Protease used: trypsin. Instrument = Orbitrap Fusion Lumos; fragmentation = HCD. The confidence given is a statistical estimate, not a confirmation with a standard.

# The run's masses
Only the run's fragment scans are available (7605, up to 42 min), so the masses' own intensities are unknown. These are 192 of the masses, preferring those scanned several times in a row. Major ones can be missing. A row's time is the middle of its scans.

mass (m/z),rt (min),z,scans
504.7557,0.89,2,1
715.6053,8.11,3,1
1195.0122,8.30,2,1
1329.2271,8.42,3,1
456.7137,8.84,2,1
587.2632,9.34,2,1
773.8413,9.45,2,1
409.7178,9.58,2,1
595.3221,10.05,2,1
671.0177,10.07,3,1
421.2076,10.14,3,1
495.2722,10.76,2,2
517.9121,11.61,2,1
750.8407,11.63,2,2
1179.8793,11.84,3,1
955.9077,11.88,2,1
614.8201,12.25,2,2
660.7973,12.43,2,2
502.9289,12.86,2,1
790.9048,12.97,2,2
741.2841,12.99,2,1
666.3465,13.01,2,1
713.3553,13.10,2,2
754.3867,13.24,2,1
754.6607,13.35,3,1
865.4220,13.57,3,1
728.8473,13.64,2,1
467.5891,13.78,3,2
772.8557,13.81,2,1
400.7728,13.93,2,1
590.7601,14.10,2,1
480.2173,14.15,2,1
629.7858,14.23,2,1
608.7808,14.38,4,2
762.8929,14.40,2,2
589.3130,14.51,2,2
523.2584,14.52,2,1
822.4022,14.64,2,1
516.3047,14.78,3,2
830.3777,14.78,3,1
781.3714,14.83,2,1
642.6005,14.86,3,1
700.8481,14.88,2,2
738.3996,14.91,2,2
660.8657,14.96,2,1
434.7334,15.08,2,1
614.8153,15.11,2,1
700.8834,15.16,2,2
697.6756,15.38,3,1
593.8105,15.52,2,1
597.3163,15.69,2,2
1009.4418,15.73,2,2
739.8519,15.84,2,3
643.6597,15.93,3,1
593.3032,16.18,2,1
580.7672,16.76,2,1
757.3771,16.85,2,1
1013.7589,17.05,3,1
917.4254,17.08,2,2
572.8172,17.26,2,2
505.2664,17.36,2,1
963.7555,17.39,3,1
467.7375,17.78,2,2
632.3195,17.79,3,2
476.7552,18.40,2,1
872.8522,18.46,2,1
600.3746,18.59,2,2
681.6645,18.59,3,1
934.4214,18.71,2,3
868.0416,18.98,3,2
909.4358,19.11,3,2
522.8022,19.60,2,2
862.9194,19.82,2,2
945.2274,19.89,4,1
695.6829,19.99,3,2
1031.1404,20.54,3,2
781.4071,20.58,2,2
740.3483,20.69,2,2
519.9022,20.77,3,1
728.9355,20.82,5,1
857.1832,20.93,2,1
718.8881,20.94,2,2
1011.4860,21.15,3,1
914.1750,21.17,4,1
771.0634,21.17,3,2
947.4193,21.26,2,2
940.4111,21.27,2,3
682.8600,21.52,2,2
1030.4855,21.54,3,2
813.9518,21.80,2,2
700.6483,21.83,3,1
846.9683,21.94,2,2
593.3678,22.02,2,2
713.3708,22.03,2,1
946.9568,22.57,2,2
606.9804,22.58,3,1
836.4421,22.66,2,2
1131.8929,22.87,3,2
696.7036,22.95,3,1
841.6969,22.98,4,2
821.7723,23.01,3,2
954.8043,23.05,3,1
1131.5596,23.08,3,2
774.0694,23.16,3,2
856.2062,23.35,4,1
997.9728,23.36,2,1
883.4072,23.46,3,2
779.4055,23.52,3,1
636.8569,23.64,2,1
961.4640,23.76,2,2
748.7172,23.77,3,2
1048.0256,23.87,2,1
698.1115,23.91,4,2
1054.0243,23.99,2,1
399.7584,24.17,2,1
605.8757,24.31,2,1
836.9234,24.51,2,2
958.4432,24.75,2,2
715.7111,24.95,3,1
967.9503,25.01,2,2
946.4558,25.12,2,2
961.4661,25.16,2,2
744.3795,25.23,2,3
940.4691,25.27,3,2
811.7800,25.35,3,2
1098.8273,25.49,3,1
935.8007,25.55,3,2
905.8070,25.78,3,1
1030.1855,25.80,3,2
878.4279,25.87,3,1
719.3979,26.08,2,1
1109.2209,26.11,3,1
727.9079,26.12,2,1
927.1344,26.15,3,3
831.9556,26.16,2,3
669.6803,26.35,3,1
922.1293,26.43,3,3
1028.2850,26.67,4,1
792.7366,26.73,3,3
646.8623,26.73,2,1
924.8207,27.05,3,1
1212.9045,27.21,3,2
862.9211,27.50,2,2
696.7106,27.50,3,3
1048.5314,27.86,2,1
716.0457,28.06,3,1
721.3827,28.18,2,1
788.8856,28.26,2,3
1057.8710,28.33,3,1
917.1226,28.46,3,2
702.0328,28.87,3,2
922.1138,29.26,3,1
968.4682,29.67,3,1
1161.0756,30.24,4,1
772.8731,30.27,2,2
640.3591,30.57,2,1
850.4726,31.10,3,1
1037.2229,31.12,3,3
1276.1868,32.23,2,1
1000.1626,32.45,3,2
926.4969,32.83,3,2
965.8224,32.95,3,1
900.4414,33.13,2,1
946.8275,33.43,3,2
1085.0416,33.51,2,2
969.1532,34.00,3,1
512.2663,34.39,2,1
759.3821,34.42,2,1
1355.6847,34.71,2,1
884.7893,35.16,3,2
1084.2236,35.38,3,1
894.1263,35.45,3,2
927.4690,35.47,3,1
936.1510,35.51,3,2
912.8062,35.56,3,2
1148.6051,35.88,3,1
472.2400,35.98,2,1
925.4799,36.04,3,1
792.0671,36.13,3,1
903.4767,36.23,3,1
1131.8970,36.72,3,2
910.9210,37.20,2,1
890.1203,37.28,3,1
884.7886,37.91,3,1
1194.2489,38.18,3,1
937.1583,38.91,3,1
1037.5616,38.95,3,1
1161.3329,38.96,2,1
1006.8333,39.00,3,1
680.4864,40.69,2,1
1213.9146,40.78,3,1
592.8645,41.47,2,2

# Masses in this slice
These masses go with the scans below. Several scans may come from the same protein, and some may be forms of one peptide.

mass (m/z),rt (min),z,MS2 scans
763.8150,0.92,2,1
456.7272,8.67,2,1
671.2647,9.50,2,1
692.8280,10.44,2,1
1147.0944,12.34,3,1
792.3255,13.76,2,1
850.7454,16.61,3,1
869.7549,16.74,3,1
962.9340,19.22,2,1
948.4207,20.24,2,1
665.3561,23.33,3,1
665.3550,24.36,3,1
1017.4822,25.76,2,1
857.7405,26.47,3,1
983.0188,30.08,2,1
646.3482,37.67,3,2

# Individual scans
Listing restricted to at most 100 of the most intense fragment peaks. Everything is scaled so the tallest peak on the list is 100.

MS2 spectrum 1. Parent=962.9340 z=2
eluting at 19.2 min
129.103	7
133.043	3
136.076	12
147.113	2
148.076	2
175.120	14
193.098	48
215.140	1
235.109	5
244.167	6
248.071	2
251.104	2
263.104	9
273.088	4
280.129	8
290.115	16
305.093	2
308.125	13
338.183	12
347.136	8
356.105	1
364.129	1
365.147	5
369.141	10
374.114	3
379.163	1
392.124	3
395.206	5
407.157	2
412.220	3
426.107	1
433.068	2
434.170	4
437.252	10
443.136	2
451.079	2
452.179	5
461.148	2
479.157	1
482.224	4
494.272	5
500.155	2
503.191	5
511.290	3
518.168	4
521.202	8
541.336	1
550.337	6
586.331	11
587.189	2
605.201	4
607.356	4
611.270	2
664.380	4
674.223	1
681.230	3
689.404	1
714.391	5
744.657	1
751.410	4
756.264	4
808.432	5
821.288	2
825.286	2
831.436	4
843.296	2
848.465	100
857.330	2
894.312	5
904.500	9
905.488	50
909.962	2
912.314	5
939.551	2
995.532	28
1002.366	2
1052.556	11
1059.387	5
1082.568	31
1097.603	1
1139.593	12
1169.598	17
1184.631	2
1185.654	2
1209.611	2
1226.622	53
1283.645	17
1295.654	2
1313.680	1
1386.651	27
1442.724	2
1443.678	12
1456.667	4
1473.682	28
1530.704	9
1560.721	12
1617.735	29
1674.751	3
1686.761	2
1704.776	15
Matched peaks:
175.120  y1 +R
338.183  y2 +Y
437.252  y3 +V
550.337  y4 +L
664.380  y5 +N
751.410  y6 +S
848.465  y7 +P
995.532  y8 +F
1082.568  y9 +S
1169.598  y10 +S
1226.622  y11 +G
1386.651  y12 +C[Carbamidomethyl]
1473.682  y13 +S
1560.721  y14 +S
1617.735  y15 +G
1704.776  y16 +S
308.125  b2 +[Carbamidomethyl]-YS
365.147  b3 +G
452.179  b4 +S
756.264  b7 +SC[Carbamidomethyl]G
843.296  b8 +S
831.436  y7-NH3
1456.667  y13-NH3
1686.761  y16-H2O
290.115  b2-H2O
347.136  b3-H2O
434.170  b4-H2O
521.202  b5-H2O
681.230  b6-H2O
825.286  b8-H2O
912.314  b9-H2O
1059.387  b10-H2O
193.098  a1
280.129  a2
235.109  int(SF)
248.071  int(SC[Carbamidomethyl])
305.093  int(SC[Carbamidomethyl]G)
379.163  int(GSSF)
392.124  int(GSSC[Carbamidomethyl])
412.220  int(PSNL)
511.290  int(PSNLV)
133.043  immonium C(cam)
136.076  immonium Y
Proposed sequence: [Carbamidomethyl]-YSGSSC[Carbamidomethyl]GSSFPSNLVYR
Probability: 75%

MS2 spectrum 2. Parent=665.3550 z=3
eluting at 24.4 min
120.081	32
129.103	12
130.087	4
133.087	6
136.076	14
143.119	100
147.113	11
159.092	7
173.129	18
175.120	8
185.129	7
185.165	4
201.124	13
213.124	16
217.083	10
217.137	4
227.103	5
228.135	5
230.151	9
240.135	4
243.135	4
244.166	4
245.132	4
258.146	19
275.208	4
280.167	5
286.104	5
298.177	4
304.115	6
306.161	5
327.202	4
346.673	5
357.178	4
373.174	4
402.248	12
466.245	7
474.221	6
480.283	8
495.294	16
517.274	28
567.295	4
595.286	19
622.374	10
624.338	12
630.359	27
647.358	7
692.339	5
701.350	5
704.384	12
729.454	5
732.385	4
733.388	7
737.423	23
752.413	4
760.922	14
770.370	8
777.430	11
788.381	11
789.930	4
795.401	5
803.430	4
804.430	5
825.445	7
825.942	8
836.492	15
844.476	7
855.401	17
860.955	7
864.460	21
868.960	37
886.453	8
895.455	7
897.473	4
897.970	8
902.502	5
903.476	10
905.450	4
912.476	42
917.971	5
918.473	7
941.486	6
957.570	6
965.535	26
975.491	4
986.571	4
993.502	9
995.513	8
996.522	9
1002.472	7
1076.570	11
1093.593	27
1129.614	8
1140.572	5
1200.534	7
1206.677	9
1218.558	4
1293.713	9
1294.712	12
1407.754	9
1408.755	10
Matched peaks:
147.113  y1 +K
275.208  y2 +K
495.294  y4 +GY
624.338  y5 +E
737.423  y6 +L
836.492  y7 +V
965.535  y8 +E
1093.593  y9 +Q
1206.677  y10 +L
1293.713  y11 +S
647.358  y11++
1407.754  y12 +N
704.384  y12++
760.922  y13++ +L
825.445  y14++ +E
868.960  y15++ +S
912.476  y16++ +S
258.146  b2 +[Carbamidomethyl]-LS
474.221  b4 +SE
701.350  b6 +LN
788.381  b7 +S
129.103  y1-H2O
130.087  y1-NH3
1076.570  y9-NH3
752.413  y13-NH3++
903.476  y16-H2O++
240.135  b2-H2O
770.370  b7-H2O
143.119  a1
230.151  a2
173.129  int(SL-CO)
201.124  int(SL)
217.083  int(SE)
228.135  int(LN)
243.135  int(EL)
286.104  int(SSE-H2O)
304.115  int(SSE)
357.178  int(ELN)
136.076  immonium Y
825.942  y14++ isotope
1294.712  y11 isotope
1408.755  y12 isotope
Proposed sequence: [Carbamidomethyl]-LSSELNSLQEVLEGYKK
Probability: 70%

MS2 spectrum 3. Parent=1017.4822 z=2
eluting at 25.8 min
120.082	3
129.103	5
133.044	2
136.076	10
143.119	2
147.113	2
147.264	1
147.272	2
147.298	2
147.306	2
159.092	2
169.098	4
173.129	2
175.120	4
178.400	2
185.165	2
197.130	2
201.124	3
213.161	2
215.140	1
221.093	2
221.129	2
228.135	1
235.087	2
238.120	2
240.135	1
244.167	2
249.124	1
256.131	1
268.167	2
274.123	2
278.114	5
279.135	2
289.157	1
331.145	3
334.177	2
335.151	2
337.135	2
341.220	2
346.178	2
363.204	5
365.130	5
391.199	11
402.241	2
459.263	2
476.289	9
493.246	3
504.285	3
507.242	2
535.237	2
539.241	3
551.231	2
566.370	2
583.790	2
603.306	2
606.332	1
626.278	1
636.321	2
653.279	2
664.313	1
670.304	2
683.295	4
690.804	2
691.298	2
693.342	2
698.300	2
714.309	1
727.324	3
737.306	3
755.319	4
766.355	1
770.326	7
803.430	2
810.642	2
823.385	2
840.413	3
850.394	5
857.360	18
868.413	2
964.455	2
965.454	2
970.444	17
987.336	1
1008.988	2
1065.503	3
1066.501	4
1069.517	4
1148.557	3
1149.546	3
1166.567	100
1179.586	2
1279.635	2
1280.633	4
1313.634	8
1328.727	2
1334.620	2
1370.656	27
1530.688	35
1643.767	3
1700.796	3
Matched peaks:
175.120  y1 +R
335.151  y2 +C[Carbamidomethyl]
539.241  y4 +GF
626.278  y5 +S
683.295  y6 +G
770.326  y7 +S
857.360  y8 +S
970.444  y9 +L
1069.517  y10 +V
1166.567  y11 +P
583.790  y11++
1313.634  y12 +F
1370.656  y13 +G
1530.688  y14 +C[Carbamidomethyl]
1643.767  y15 +I
1700.796  y16 +G
334.177  b3 +LGY
391.199  b4 +G
504.285  b5 +I
664.313  b6 +C[Carbamidomethyl]
868.413  b8 +GF
965.454  b9 +P
1148.557  y11-H2O
1149.546  y11-NH3
850.394  b8-H2O
143.119  a2
363.204  a4
476.289  a5
636.321  a6
840.413  a8
173.129  int(LS-CO)
185.165  int(VL-CO)
197.130  int(PV)
201.124  int(LS)
213.161  int(VL)
221.093  int(GY)
274.123  int(IC[Carbamidomethyl])
278.114  int(GYG)
331.145  int(GIC[Carbamidomethyl])
365.130  int(C[Carbamidomethyl]GF)
120.082  immonium F
133.044  immonium C(cam)
136.076  immonium Y
Proposed sequence: LGYGIC[Carbamidomethyl]GFPVLSSGSGFC[Carbamidomethyl]R
Probability: 99%

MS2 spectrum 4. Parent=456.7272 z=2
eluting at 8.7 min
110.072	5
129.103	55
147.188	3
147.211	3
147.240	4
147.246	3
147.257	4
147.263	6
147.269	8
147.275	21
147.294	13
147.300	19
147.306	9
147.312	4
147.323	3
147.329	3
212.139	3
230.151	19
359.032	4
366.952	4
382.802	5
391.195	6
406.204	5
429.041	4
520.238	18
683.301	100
Matched peaks:
391.195  y3 +SER
520.238  y4 +E
683.301  y5 +Y
406.204  y6++ +K
230.151  b2 +TK
212.139  b2-H2O
Proposed sequence: TKYESER
Probability: 98%

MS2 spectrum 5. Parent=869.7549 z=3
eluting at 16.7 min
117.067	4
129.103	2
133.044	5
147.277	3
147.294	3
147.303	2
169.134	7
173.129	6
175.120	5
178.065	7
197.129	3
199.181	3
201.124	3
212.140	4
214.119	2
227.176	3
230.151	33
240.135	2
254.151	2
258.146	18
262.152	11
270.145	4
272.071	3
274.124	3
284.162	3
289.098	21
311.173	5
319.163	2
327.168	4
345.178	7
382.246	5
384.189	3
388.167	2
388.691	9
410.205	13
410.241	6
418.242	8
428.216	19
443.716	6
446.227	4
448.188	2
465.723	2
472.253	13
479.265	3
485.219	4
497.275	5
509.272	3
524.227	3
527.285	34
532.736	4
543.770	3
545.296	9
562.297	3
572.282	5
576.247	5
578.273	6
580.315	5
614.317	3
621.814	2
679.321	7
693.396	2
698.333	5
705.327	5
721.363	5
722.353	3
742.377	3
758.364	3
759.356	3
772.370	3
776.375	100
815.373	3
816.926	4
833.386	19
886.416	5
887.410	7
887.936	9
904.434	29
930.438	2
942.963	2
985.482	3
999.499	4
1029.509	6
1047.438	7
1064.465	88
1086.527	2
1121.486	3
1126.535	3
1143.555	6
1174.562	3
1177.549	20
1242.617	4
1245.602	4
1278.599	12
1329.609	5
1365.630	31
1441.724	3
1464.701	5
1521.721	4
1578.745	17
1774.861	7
Matched peaks:
175.120  y1 +R
262.152  y2 +S
418.242  y4 +GV
578.273  y5 +C[Carbamidomethyl]
679.321  y6 +T
776.375  y7 +P
388.691  y7++
904.434  y8 +Q
1064.465  y9 +C[Carbamidomethyl]
532.736  y9++
1177.549  y10 +I
1278.599  y11 +T
1365.630  y12 +S
1464.701  y13 +V
1521.721  y14 +G
1578.745  y15 +G
1774.861  y17 +PV
887.936  y17++
258.146  b2 +[Carbamidomethyl]-SI
345.178  b3 +S
446.227  b4 +T
545.296  b5 +V
705.327  b6 +C[Carbamidomethyl]
833.386  b7 +Q
930.438  b8 +P
1029.509  b9 +V
1086.527  b10 +G
1143.555  b11 +G
1242.617  b12 +V
758.364  y7-H2O
759.356  y7-NH3
886.416  y8-H2O
887.410  y8-NH3
443.716  y8-H2O++
1047.438  y9-NH3
524.227  y9-NH3++
942.963  y18-H2O++
240.135  b2-H2O
327.168  b3-H2O
428.216  b4-H2O
527.285  b5-H2O
815.373  b7-H2O
117.067  a1
230.151  a2
169.134  int(PV-CO)
173.129  int(IS-CO)
197.129  int(PV)
201.124  int(IS)
214.119  int(VGG)
254.151  int(PVG)
274.124  int(IC[Carbamidomethyl])
289.098  int(C[Carbamidomethyl]Q)
311.173  int(PVGG)
388.167  int(VC[Carbamidomethyl]Q)
410.241  int(PVGGV)
448.188  int(STVC[Carbamidomethyl])
485.219  int(VC[Carbamidomethyl]QP)
497.275  int(PVGGVS)
133.044  immonium C(cam)
Proposed sequence: [Carbamidomethyl]-SISTVC[Carbamidomethyl]QPVGGVSTIC[Carbamidomethyl]QPTC[Carbamidomethyl]GVSR
Probability: 60%

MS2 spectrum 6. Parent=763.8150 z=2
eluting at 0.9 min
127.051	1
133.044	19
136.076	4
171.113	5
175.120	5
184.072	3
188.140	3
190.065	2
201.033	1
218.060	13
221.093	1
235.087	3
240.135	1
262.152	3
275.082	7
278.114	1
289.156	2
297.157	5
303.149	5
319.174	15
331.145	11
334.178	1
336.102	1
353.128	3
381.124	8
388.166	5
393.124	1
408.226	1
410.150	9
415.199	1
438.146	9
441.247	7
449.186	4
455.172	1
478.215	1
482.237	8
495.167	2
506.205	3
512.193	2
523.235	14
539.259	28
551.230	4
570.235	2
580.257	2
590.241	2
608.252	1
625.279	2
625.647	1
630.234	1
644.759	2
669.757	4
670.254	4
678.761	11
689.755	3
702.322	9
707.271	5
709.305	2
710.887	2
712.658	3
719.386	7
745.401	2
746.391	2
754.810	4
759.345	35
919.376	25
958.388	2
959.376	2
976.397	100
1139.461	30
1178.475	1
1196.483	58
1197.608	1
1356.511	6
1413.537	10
Matched peaks:
175.120  y1 +R
262.152  y2 +S
319.174  y3 +G
482.237  y4 +Y
539.259  y5 +G
702.322  y6 +Y
759.345  y7 +G
919.376  y8 +C[Carbamidomethyl]
976.397  y9 +G
1139.461  y10 +Y
570.235  y10++
1196.483  y11 +G
1356.511  y12 +C[Carbamidomethyl]
678.761  y12++
1413.537  y13 +G
707.271  y13++
171.113  b2 +LG
331.145  b3 +C[Carbamidomethyl]
388.166  b4 +G
551.230  b5 +Y
608.252  b6 +G
958.388  y9-H2O
959.376  y9-NH3
1178.475  y11-H2O
669.757  y12-H2O++
590.241  b6-H2O
303.149  a3
523.235  a5
580.257  a6
754.810  precursor-H2O++
190.065  int(GC[Carbamidomethyl]-CO)
218.060  int(GC[Carbamidomethyl])
221.093  int(GY)
275.082  int(GC[Carbamidomethyl]G)
278.114  int(GYG)
381.124  int(C[Carbamidomethyl]GY)
438.146  int(GC[Carbamidomethyl]GY)
133.044  immonium C(cam)
136.076  immonium Y
670.254  y12-H2O++ isotope
Proposed sequence: LGC[Carbamidomethyl]GYGC[Carbamidomethyl]GYGYGSR
Probability: 99%

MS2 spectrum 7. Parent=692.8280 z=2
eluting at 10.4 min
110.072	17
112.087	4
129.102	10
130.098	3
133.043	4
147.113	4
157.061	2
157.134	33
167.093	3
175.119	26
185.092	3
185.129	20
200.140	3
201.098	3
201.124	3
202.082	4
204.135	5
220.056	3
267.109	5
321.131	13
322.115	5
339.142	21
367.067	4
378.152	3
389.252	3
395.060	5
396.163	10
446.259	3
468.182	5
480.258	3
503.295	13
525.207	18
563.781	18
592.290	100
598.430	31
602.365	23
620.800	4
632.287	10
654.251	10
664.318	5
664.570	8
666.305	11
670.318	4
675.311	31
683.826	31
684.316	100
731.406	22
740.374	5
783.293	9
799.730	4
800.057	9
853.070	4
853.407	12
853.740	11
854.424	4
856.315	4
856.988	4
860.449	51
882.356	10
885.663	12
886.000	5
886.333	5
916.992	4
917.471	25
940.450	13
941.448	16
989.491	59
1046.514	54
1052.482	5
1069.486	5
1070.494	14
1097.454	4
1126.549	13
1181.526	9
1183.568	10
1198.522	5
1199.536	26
Matched peaks:
175.119  y1 +R
389.252  y3 +TL
503.295  y4 +N
602.365  y5 +V
731.406  y6 +E
860.449  y7 +E
1046.514  y8 +E[Carbamidomethyl]
1183.568  y9 +H
592.290  y9++
202.082  b2 +SN
339.142  b3 +H
525.207  b4 +E[Carbamidomethyl]
654.251  b5 +E
783.293  b6 +E
882.356  b7 +V
1097.454  b9 +NT
321.131  b3-H2O
322.115  b3-NH3
683.826  precursor-H2O++
684.316  precursor-NH3++
110.072  immonium H
112.087  immonium R-NH3
Proposed sequence: SNHE[Carbamidomethyl]EEVNTLR
Probability: 60%
Could also be: SNHEE[Carbamidomethyl]EVNTLR, 10%

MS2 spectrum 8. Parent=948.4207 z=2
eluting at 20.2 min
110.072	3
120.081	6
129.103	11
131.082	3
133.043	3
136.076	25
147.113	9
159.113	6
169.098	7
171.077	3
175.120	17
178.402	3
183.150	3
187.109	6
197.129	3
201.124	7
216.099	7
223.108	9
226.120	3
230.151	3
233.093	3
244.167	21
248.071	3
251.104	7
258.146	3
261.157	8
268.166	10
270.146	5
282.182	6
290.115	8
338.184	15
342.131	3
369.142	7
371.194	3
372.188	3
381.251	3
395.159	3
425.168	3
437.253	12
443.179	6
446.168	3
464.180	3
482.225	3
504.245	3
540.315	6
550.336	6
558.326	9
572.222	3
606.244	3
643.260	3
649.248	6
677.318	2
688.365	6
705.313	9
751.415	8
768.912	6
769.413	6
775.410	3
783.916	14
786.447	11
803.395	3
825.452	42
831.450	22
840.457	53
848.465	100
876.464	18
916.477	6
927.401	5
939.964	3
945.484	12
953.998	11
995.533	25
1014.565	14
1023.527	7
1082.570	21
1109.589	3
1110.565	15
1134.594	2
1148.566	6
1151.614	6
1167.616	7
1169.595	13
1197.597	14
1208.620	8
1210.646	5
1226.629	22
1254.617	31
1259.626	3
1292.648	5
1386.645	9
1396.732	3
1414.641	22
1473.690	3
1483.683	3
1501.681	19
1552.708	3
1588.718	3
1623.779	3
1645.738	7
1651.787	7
Matched peaks:
175.120  y1 +R
338.184  y2 +Y
437.253  y3 +V
550.336  y4 +L
751.415  y6 +SN
848.465  y7 +P
995.533  y8 +F
1082.570  y9 +S
1197.597  y10 +S[Formyl]
1254.617  y11 +G
1414.641  y12 +C[Carbamidomethyl]
1501.681  y13 +S
1588.718  y14 +S
1645.738  y15 +G
251.104  b2 +YS
395.159  b4 +GS
1483.683  y13-H2O
233.093  b2-H2O
290.115  b3-H2O
464.180  b5-H2O
223.108  a2
248.071  int(SC[Carbamidomethyl])
120.081  immonium F
133.043  immonium C(cam)
136.076  immonium Y
Proposed sequence: YSGSSC[Carbamidomethyl]GS[Formyl]SFPSNLVYR
Probability: 45%
Could also be: YSGSSC[Carbamidomethyl]GSS[Formyl]FPSNLVYR, 40%

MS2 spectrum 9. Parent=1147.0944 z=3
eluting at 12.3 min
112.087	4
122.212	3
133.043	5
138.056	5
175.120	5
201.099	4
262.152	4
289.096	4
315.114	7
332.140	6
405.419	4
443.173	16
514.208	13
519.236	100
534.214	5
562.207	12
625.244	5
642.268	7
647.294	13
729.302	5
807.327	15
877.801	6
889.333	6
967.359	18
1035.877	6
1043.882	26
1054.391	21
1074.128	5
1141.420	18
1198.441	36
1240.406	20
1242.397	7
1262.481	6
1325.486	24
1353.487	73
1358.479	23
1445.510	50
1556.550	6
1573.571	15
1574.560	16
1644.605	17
Matched peaks:
175.120  y1 +R
262.152  y2 +S
519.236  y4 +PC[Carbamidomethyl]
647.294  y5 +Q
807.327  y6 +C[Carbamidomethyl]
967.359  y7 +C[Carbamidomethyl]
1054.391  y8 +S
1141.420  y9 +S
1198.441  y10 +G
1358.479  y11 +C[Carbamidomethyl]
1445.510  y12 +S
1573.571  y13 +Q
1644.605  y14 +A
1043.882  y18++
562.207  b4
1240.406  b9
1353.487  b10 +L
1556.550  y13-NH3
889.333  b14-H2O++
534.214  a4
1325.486  a10
289.096  int(C[Carbamidomethyl]Q)
315.114  int(PGC[Carbamidomethyl])
443.173  int(PGC[Carbamidomethyl]Q)
514.208  int(PGC[Carbamidomethyl]QA)
642.268  int(PGC[Carbamidomethyl]QAQ)
112.087  immonium R-NH3
133.043  immonium C(cam)
Proposed sequence: TC[Carbamidomethyl]YHPTC[Carbamidomethyl]C[Carbamidomethyl]C[Carbamidomethyl]LPGC[Carbamidomethyl]QAQSC[Carbamidomethyl]GSSC[Carbamidomethyl]C[Carbamidomethyl]QPC[Carbamidomethyl]SR
Probability: 99%

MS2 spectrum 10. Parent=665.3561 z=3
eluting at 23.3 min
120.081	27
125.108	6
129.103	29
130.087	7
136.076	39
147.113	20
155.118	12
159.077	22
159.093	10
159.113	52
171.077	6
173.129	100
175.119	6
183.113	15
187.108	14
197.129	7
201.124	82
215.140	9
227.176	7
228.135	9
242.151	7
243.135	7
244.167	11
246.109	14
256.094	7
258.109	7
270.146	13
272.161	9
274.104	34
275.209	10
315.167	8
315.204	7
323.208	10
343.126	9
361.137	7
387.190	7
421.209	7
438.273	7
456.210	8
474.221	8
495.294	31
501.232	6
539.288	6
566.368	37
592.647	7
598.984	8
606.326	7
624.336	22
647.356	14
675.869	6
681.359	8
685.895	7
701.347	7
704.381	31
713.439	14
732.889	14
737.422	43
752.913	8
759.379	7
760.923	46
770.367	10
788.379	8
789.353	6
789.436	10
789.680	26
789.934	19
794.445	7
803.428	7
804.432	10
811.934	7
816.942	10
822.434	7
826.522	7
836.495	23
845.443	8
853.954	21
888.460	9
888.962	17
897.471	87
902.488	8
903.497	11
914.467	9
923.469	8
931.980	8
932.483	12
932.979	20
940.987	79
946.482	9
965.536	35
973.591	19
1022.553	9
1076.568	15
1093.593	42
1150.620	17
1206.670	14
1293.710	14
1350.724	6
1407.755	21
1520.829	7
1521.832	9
Matched peaks:
147.113  y1 +K
275.209  y2 +K
438.273  y3 +Y
495.294  y4 +G
624.336  y5 +E
737.422  y6 +L
836.495  y7 +V
965.536  y8 +E
1093.593  y9 +Q
1206.670  y10 +L
1293.710  y11 +S
647.356  y11++
1407.755  y12 +N
704.381  y12++
1520.829  y13 +L
760.923  y13++
853.954  y14++ +E[Carbamidomethyl]
897.471  y15++ +S
940.987  y16++ +S
201.124  b2 +LS
474.221  b4 +SE[Carbamidomethyl]
701.347  b6 +LN
788.379  b7 +S
129.103  y1-H2O
130.087  y1-NH3
606.326  y5-H2O
1076.568  y9-NH3
845.443  y14-NH3++
888.460  y15-H2O++
888.962  y15-NH3++
931.980  y16-H2O++
183.113  b2-H2O
270.146  b3-H2O
456.210  b4-H2O
770.367  b7-H2O
173.129  a2
215.140  int(LE-CO)
228.135  int(LN)
242.151  int(LQ)
243.135  int(LE)
246.109  int(SE[Carbamidomethyl]-CO)
256.094  int(SE[Carbamidomethyl]-H2O)
258.109  int(QE)
274.104  int(SE[Carbamidomethyl])
315.167  int(LNS)
343.126  int(SSE[Carbamidomethyl]-H2O)
361.137  int(SSE[Carbamidomethyl])
387.190  int(SE[Carbamidomethyl]L)
501.232  int(SE[Carbamidomethyl]LN)
136.076  immonium Y
932.483  y16-H2O++ isotope
932.979  y16-H2O++ 2nd isotope
1521.832  y13 isotope
Proposed sequence: LSSE[Carbamidomethyl]LNSLQEVLEGYKK
Probability: 90%

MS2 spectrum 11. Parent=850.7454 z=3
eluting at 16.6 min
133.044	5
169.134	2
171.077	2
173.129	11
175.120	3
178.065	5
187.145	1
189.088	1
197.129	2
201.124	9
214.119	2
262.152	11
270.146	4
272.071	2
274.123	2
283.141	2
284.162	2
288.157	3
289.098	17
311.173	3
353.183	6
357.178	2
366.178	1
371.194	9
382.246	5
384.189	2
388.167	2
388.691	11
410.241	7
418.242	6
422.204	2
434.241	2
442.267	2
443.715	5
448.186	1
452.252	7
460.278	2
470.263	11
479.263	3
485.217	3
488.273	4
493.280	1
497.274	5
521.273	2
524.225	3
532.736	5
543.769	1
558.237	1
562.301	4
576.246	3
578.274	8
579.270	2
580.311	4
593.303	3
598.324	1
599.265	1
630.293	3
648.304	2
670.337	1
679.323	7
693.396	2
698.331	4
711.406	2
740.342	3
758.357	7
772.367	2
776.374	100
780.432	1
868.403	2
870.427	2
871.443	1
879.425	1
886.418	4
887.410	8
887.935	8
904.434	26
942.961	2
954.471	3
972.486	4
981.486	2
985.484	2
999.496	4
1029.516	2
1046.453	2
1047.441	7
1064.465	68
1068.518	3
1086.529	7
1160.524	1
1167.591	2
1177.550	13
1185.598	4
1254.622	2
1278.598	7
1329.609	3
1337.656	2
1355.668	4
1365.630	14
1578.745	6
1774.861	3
Matched peaks:
175.120  y1 +R
262.152  y2 +S
418.242  y4 +GV
578.274  y5 +C[Carbamidomethyl]
679.323  y6 +T
388.691  y7++ +P
904.434  y8 +Q
1064.465  y9 +C[Carbamidomethyl]
532.736  y9++
1177.550  y10 +I
1278.598  y11 +T
1365.630  y12 +S
1578.745  y15 +GGV
887.935  y17++ +PV
201.124  b2 +SI
288.157  b3 +S
488.273  b5 +TV
648.304  b6 +C[Carbamidomethyl]
972.486  b9 +QPV
1029.516  b10 +G
1086.529  b11 +G
1185.598  b12 +V
1774.861  b17
886.418  y8-H2O
887.410  y8-NH3
443.715  y8-H2O++
1046.453  y9-H2O
1047.441  y9-NH3
524.225  y9-NH3++
1160.524  y10-NH3
879.425  y17-NH3++
942.961  y18-H2O++
270.146  b3-H2O
371.194  b4-H2O
470.263  b5-H2O
630.293  b6-H2O
758.357  b7-H2O
954.471  b9-H2O
1068.518  b11-H2O
1167.591  b12-H2O
1254.622  b13-H2O
1355.668  b14-H2O
173.129  a2
460.278  a5
169.134  int(PV-CO)
171.077  int(ST-H2O)
189.088  int(ST)
197.129  int(PV)
214.119  int(VGG)
274.123  int(IC[Carbamidomethyl])
289.098  int(C[Carbamidomethyl]Q)
311.173  int(PVGG)
388.167  int(VC[Carbamidomethyl]Q)
410.241  int(PVGGV)
448.186  int(STVC[Carbamidomethyl])
485.217  int(VC[Carbamidomethyl]QP)
497.274  int(PVGGVS)
133.044  immonium C(cam)
Proposed sequence: SISTVC[Carbamidomethyl]QPVGGVSTIC[Carbamidomethyl]QPTC[Carbamidomethyl]GVSR
Probability: 99%

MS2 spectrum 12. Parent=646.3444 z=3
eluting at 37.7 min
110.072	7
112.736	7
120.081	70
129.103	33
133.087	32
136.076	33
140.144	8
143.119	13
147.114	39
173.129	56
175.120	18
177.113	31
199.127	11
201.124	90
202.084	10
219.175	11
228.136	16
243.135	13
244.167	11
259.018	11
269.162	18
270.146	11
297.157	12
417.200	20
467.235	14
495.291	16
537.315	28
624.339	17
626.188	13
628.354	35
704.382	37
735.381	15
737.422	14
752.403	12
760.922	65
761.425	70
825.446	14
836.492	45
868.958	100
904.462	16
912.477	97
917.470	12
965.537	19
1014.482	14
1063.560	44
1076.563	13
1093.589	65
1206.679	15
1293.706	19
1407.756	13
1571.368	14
Against scan 10, the neutral mass is about 57.04 Da lighter. Shared peaks include scan 10's y7, y8, y9, y10, y11, y12, y12++ and y13++. Moved by the same mass, divided by the ion's charge: that scan's y14++ to 825.446, y15++ to 868.958, y16++ to 912.477.
Matched peaks:
147.114  y1 +K
495.291  y4 +GYK
624.339  y5 +E
737.422  y6 +L
836.492  y7 +V
965.537  y8 +E
1093.589  y9 +Q
1206.679  y10 +L
1293.706  y11 +S
1407.756  y12 +N
704.382  y12++
760.922  y13++ +L
825.446  y14++ +E
868.958  y15++ +S
912.477  y16++ +S
201.124  b2 +LS
417.200  b4 +SE
129.103  y1-H2O
1076.563  y9-NH3
752.403  y13-NH3++
270.146  b3-H2O
173.129  a2
202.084  int(NS)
228.136  int(LN)
243.135  int(EL)
136.076  immonium Y
761.425  y13++ isotope
Proposed sequence: LSSELNSLQEVLEGYKK
Probability: 90%

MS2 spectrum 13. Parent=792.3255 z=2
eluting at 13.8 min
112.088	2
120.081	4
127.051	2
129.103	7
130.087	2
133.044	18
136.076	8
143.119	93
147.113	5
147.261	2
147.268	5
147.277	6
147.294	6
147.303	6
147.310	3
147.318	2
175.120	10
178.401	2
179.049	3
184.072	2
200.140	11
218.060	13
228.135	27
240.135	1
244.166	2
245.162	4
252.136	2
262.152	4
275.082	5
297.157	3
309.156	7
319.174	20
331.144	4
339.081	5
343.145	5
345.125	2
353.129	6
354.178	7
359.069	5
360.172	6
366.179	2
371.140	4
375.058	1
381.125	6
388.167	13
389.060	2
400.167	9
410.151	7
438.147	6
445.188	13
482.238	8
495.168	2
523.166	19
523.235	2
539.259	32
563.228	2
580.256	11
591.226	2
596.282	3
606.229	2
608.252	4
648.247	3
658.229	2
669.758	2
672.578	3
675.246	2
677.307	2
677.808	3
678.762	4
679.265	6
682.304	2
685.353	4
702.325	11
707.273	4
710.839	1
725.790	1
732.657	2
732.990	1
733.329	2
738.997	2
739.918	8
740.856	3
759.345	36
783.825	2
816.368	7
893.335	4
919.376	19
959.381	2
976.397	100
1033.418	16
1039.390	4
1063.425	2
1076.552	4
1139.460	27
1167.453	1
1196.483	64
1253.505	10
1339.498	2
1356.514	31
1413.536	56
Against scan 6, the neutral mass is about 57.02 Da heavier. The peaks in common include scan 6's y8, y9, y10, y11, y12, y12++, y13 and y13++. Shifted by that mass: scan 6's b2 to 228.135, b3 to 388.167, b4 to 445.188, b5 to 608.252.
Matched peaks:
175.120  y1 +R
262.152  y2 +S
319.174  y3 +G
482.238  y4 +Y
539.259  y5 +G
702.325  y6 +Y
759.345  y7 +G
919.376  y8 +C[Carbamidomethyl]
976.397  y9 +G
1139.460  y10 +Y
1196.483  y11 +G
1356.514  y12 +C[Carbamidomethyl]
678.762  y12++
1413.536  y13 +G
707.273  y13++
228.135  b2 +[Carbamidomethyl]-LG
388.167  b3 +C[Carbamidomethyl]
445.188  b4 +G
608.252  b5 +Y
1339.498  y12-NH3
669.758  y12-H2O++
143.119  a1
200.140  a2
360.172  a3
580.256  a5
218.060  int(GC[Carbamidomethyl])
275.082  int(GC[Carbamidomethyl]G)
381.125  int(C[Carbamidomethyl]GY)
438.147  int(GC[Carbamidomethyl]GY)
112.088  immonium R-NH3
133.044  immonium C(cam)
136.076  immonium Y
679.265  y12++ isotope
Proposed sequence: [Carbamidomethyl]-LGC[Carbamidomethyl]GYGC[Carbamidomethyl]GYGYGSR
Probability: 75%

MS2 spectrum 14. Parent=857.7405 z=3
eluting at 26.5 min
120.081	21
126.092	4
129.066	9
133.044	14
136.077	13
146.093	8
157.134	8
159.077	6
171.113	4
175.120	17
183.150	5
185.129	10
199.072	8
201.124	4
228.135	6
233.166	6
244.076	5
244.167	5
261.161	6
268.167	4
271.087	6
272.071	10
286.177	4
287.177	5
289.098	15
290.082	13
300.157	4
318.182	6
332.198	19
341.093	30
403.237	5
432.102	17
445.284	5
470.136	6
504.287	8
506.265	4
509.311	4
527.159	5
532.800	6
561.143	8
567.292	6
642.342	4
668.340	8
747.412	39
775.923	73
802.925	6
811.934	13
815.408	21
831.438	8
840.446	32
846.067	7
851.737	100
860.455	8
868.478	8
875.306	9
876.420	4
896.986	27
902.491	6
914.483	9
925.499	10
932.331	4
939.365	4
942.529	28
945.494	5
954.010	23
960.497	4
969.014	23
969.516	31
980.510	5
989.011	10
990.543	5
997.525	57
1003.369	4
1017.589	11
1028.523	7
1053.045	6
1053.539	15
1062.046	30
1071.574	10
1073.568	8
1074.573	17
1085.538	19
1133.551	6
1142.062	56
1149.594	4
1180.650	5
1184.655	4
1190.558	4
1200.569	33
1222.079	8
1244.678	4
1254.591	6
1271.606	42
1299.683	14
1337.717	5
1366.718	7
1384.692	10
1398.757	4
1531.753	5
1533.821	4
Matched peaks:
175.120  y1 +R
504.287  y7++
532.800  y8++ +G
775.923  y12++
840.446  y13++ +E
896.986  y14++ +L
954.010  y15++ +N
997.525  y16++ +S
1062.046  y17++ +E
1142.062  y18++ +C[Carbamidomethyl]
1222.079  y19++ +C[Carbamidomethyl]
289.098  b2 +QC[Carbamidomethyl]
990.543  y7-NH3
1533.821  y12-NH3
831.438  y13-H2O++
945.494  y15-NH3++
989.011  y16-NH3++
1053.045  y17-H2O++
1053.539  y17-NH3++
1133.551  y18-NH3++
271.087  b2-H2O
272.071  b2-NH3
432.102  b3-NH3
561.143  b4-NH3
875.306  b7-NH3
1003.369  b8-H2O
851.737  precursor-H2O+++
228.135  int(NL)
233.166  int(LF-CO)
261.161  int(LF)
290.082  int(C[Carbamidomethyl]E)
300.157  int(IE[Carbamidomethyl])
120.081  immonium F
133.044  immonium C(cam)
136.077  immonium Y
Proposed sequence: QC[Carbamidomethyl]C[Carbamidomethyl]ESNLEPLFEGYIE[Carbamidomethyl]TLRR
Probability: 40%
Could also be: QC[Carbamidomethyl]C[Carbamidomethyl]ESNLEPLFE[Carbamidomethyl]GYIETLRR, 20%; QC[Carbamidomethyl]C[Carbamidomethyl]ESNLE[Carbamidomethyl]PLFEGYIETLRR, 5%

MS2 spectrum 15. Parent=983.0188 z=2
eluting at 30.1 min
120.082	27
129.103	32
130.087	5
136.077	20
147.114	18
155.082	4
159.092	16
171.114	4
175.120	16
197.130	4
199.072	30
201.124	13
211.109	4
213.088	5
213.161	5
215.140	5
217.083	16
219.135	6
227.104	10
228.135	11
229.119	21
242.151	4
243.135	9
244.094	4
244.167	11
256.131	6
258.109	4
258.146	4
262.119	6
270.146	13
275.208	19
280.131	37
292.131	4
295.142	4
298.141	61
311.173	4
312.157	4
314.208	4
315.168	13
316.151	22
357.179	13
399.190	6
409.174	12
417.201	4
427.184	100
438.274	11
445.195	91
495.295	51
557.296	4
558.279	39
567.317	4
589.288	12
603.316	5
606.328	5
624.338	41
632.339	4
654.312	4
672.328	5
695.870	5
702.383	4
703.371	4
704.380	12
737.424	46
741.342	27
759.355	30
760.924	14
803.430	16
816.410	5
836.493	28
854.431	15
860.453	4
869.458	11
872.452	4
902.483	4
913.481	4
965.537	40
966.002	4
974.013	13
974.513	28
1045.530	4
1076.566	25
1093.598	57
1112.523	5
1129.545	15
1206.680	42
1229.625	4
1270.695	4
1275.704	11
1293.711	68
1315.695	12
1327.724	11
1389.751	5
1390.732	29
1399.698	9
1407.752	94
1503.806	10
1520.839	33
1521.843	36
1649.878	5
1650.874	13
Relative to scan 12, the neutral mass is about 28.01 Da heavier. The peaks in common include scan 12's y7, y8, y9, y10, y11, y12, y12++ and y13++.
Matched peaks:
147.114  y1 +K
275.208  y2 +K
438.274  y3 +Y
495.295  y4 +G
624.338  y5 +E
737.424  y6 +L
836.493  y7 +V
965.537  y8 +E
1093.598  y9 +Q
1206.680  y10 +L
1293.711  y11 +S
1407.752  y12 +N
704.380  y12++
1520.839  y13 +L
760.924  y13++
1649.878  y14 +E
229.119  b2 +[Formyl]-LS
316.151  b3 +S
445.195  b4 +E
558.279  b5 +L
672.328  b6 +N
759.355  b7 +S
1129.545  b10 +LQE
129.103  y1-H2O
130.087  y1-NH3
606.328  y5-H2O
1076.566  y9-NH3
1275.704  y11-H2O
1389.751  y12-H2O
1390.732  y12-NH3
695.870  y12-NH3++
1503.806  y13-NH3
860.453  y15-NH3++
211.109  b2-H2O
298.141  b3-H2O
427.184  b4-H2O
654.312  b6-H2O
741.342  b7-H2O
854.431  b8-H2O
1112.523  b10-NH3
201.124  a2
417.201  a4
974.013  precursor-H2O++
974.513  precursor-NH3++
199.072  int(SE-H2O)
213.161  int(VL)
215.140  int(EL-CO)
217.083  int(SE)
228.135  int(LN)
242.151  int(LQ)
243.135  int(EL)
258.109  int(QE)
315.168  int(LNS)
357.179  int(ELN)
136.077  immonium Y
1521.843  y13 isotope
Proposed sequence: [Formyl]-LSSELNSLQEVLEGYKK
Probability: 85%

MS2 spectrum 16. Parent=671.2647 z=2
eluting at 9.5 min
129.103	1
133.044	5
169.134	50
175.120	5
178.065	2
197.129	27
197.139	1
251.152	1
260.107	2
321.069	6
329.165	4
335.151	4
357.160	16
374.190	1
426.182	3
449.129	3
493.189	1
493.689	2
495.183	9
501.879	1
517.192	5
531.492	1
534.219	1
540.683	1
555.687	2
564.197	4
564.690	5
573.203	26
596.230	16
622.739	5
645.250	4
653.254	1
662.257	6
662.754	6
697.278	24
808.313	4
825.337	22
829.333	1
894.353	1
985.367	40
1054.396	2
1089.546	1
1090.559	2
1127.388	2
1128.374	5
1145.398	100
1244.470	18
Matched peaks:
175.120  y1 +R
335.151  y2 +C[Carbamidomethyl]
495.183  y3 +C[Carbamidomethyl]
596.230  y4 +T
697.278  y5 +T
825.337  y6 +Q
985.367  y7 +C[Carbamidomethyl]
493.189  y7++
1145.398  y8 +C[Carbamidomethyl]
573.203  y8++
1244.470  y9 +V
622.739  y9++
197.129  b2 +PV
357.160  b3 +C[Carbamidomethyl]
517.192  b4 +C[Carbamidomethyl]
645.250  b5 +Q
808.313  y6-NH3
1127.388  y8-H2O
1128.374  y8-NH3
564.197  y8-H2O++
564.690  y8-NH3++
829.333  b7-H2O
169.134  a2
329.165  a3
662.257  precursor-H2O++
662.754  precursor-NH3++
260.107  int(VC[Carbamidomethyl])
321.069  int(C[Carbamidomethyl]C[Carbamidomethyl])
449.129  int(C[Carbamidomethyl]C[Carbamidomethyl]Q)
133.044  immonium C(cam)
493.689  y7++ isotope
Proposed sequence: PVC[Carbamidomethyl]C[Carbamidomethyl]QTTC[Carbamidomethyl]C[Carbamidomethyl]R
Probability: 99%

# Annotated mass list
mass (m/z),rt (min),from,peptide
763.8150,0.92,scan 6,LGC[Carbamidomethyl]GYGC[Carbamidomethyl]GYGYGSR
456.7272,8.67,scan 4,TKYESER
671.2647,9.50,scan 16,PVC[Carbamidomethyl]C[Carbamidomethyl]QTTC[Carbamidomethyl]C[Carbamidomethyl]R
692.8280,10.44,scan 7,SNHE[Carbamidomethyl]EEVNTLR (uncertain)
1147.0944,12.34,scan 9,TC[Carbamidomethyl]YHPTC[Carbamidomethyl]C[Carbamidomethyl]C[Carbamidomethyl]LPGC[Carbamidomethyl]QAQSC[Carbamidomethyl]GSSC[Carbamidomethyl]C[Carbamidomethyl]QPC[Carbamidomethyl]SR
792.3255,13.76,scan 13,[Carbamidomethyl]-LGC[Carbamidomethyl]GYGC[Carbamidomethyl]GYGYGSR (uncertain)
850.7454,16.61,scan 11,SISTVC[Carbamidomethyl]QPVGGVSTIC[Carbamidomethyl]QPTC[Carbamidomethyl]GVSR
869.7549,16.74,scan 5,[Carbamidomethyl]-SISTVC[Carbamidomethyl]QPVGGVSTIC[Carbamidomethyl]QPTC[Carbamidomethyl]GVSR (uncertain)
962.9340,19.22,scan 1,[Carbamidomethyl]-YSGSSC[Carbamidomethyl]GSSFPSNLVYR (uncertain)
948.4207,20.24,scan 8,YSGSSC[Carbamidomethyl]GS[Formyl]SFPSNLVYR (site uncertain)
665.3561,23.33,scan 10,LSSE[Carbamidomethyl]LNSLQEVLEGYKK
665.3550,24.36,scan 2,[Carbamidomethyl]-LSSELNSLQEVLEGYKK (uncertain)
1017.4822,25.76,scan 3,LGYGIC[Carbamidomethyl]GFPVLSSGSGFC[Carbamidomethyl]R
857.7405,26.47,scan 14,QC[Carbamidomethyl]C[Carbamidomethyl]ESNLEPLFEGYIE[Carbamidomethyl]TLRR (only a guess)
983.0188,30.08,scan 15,[Formyl]-LSSELNSLQEVLEGYKK
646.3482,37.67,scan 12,LSSELNSLQEVLEGYKK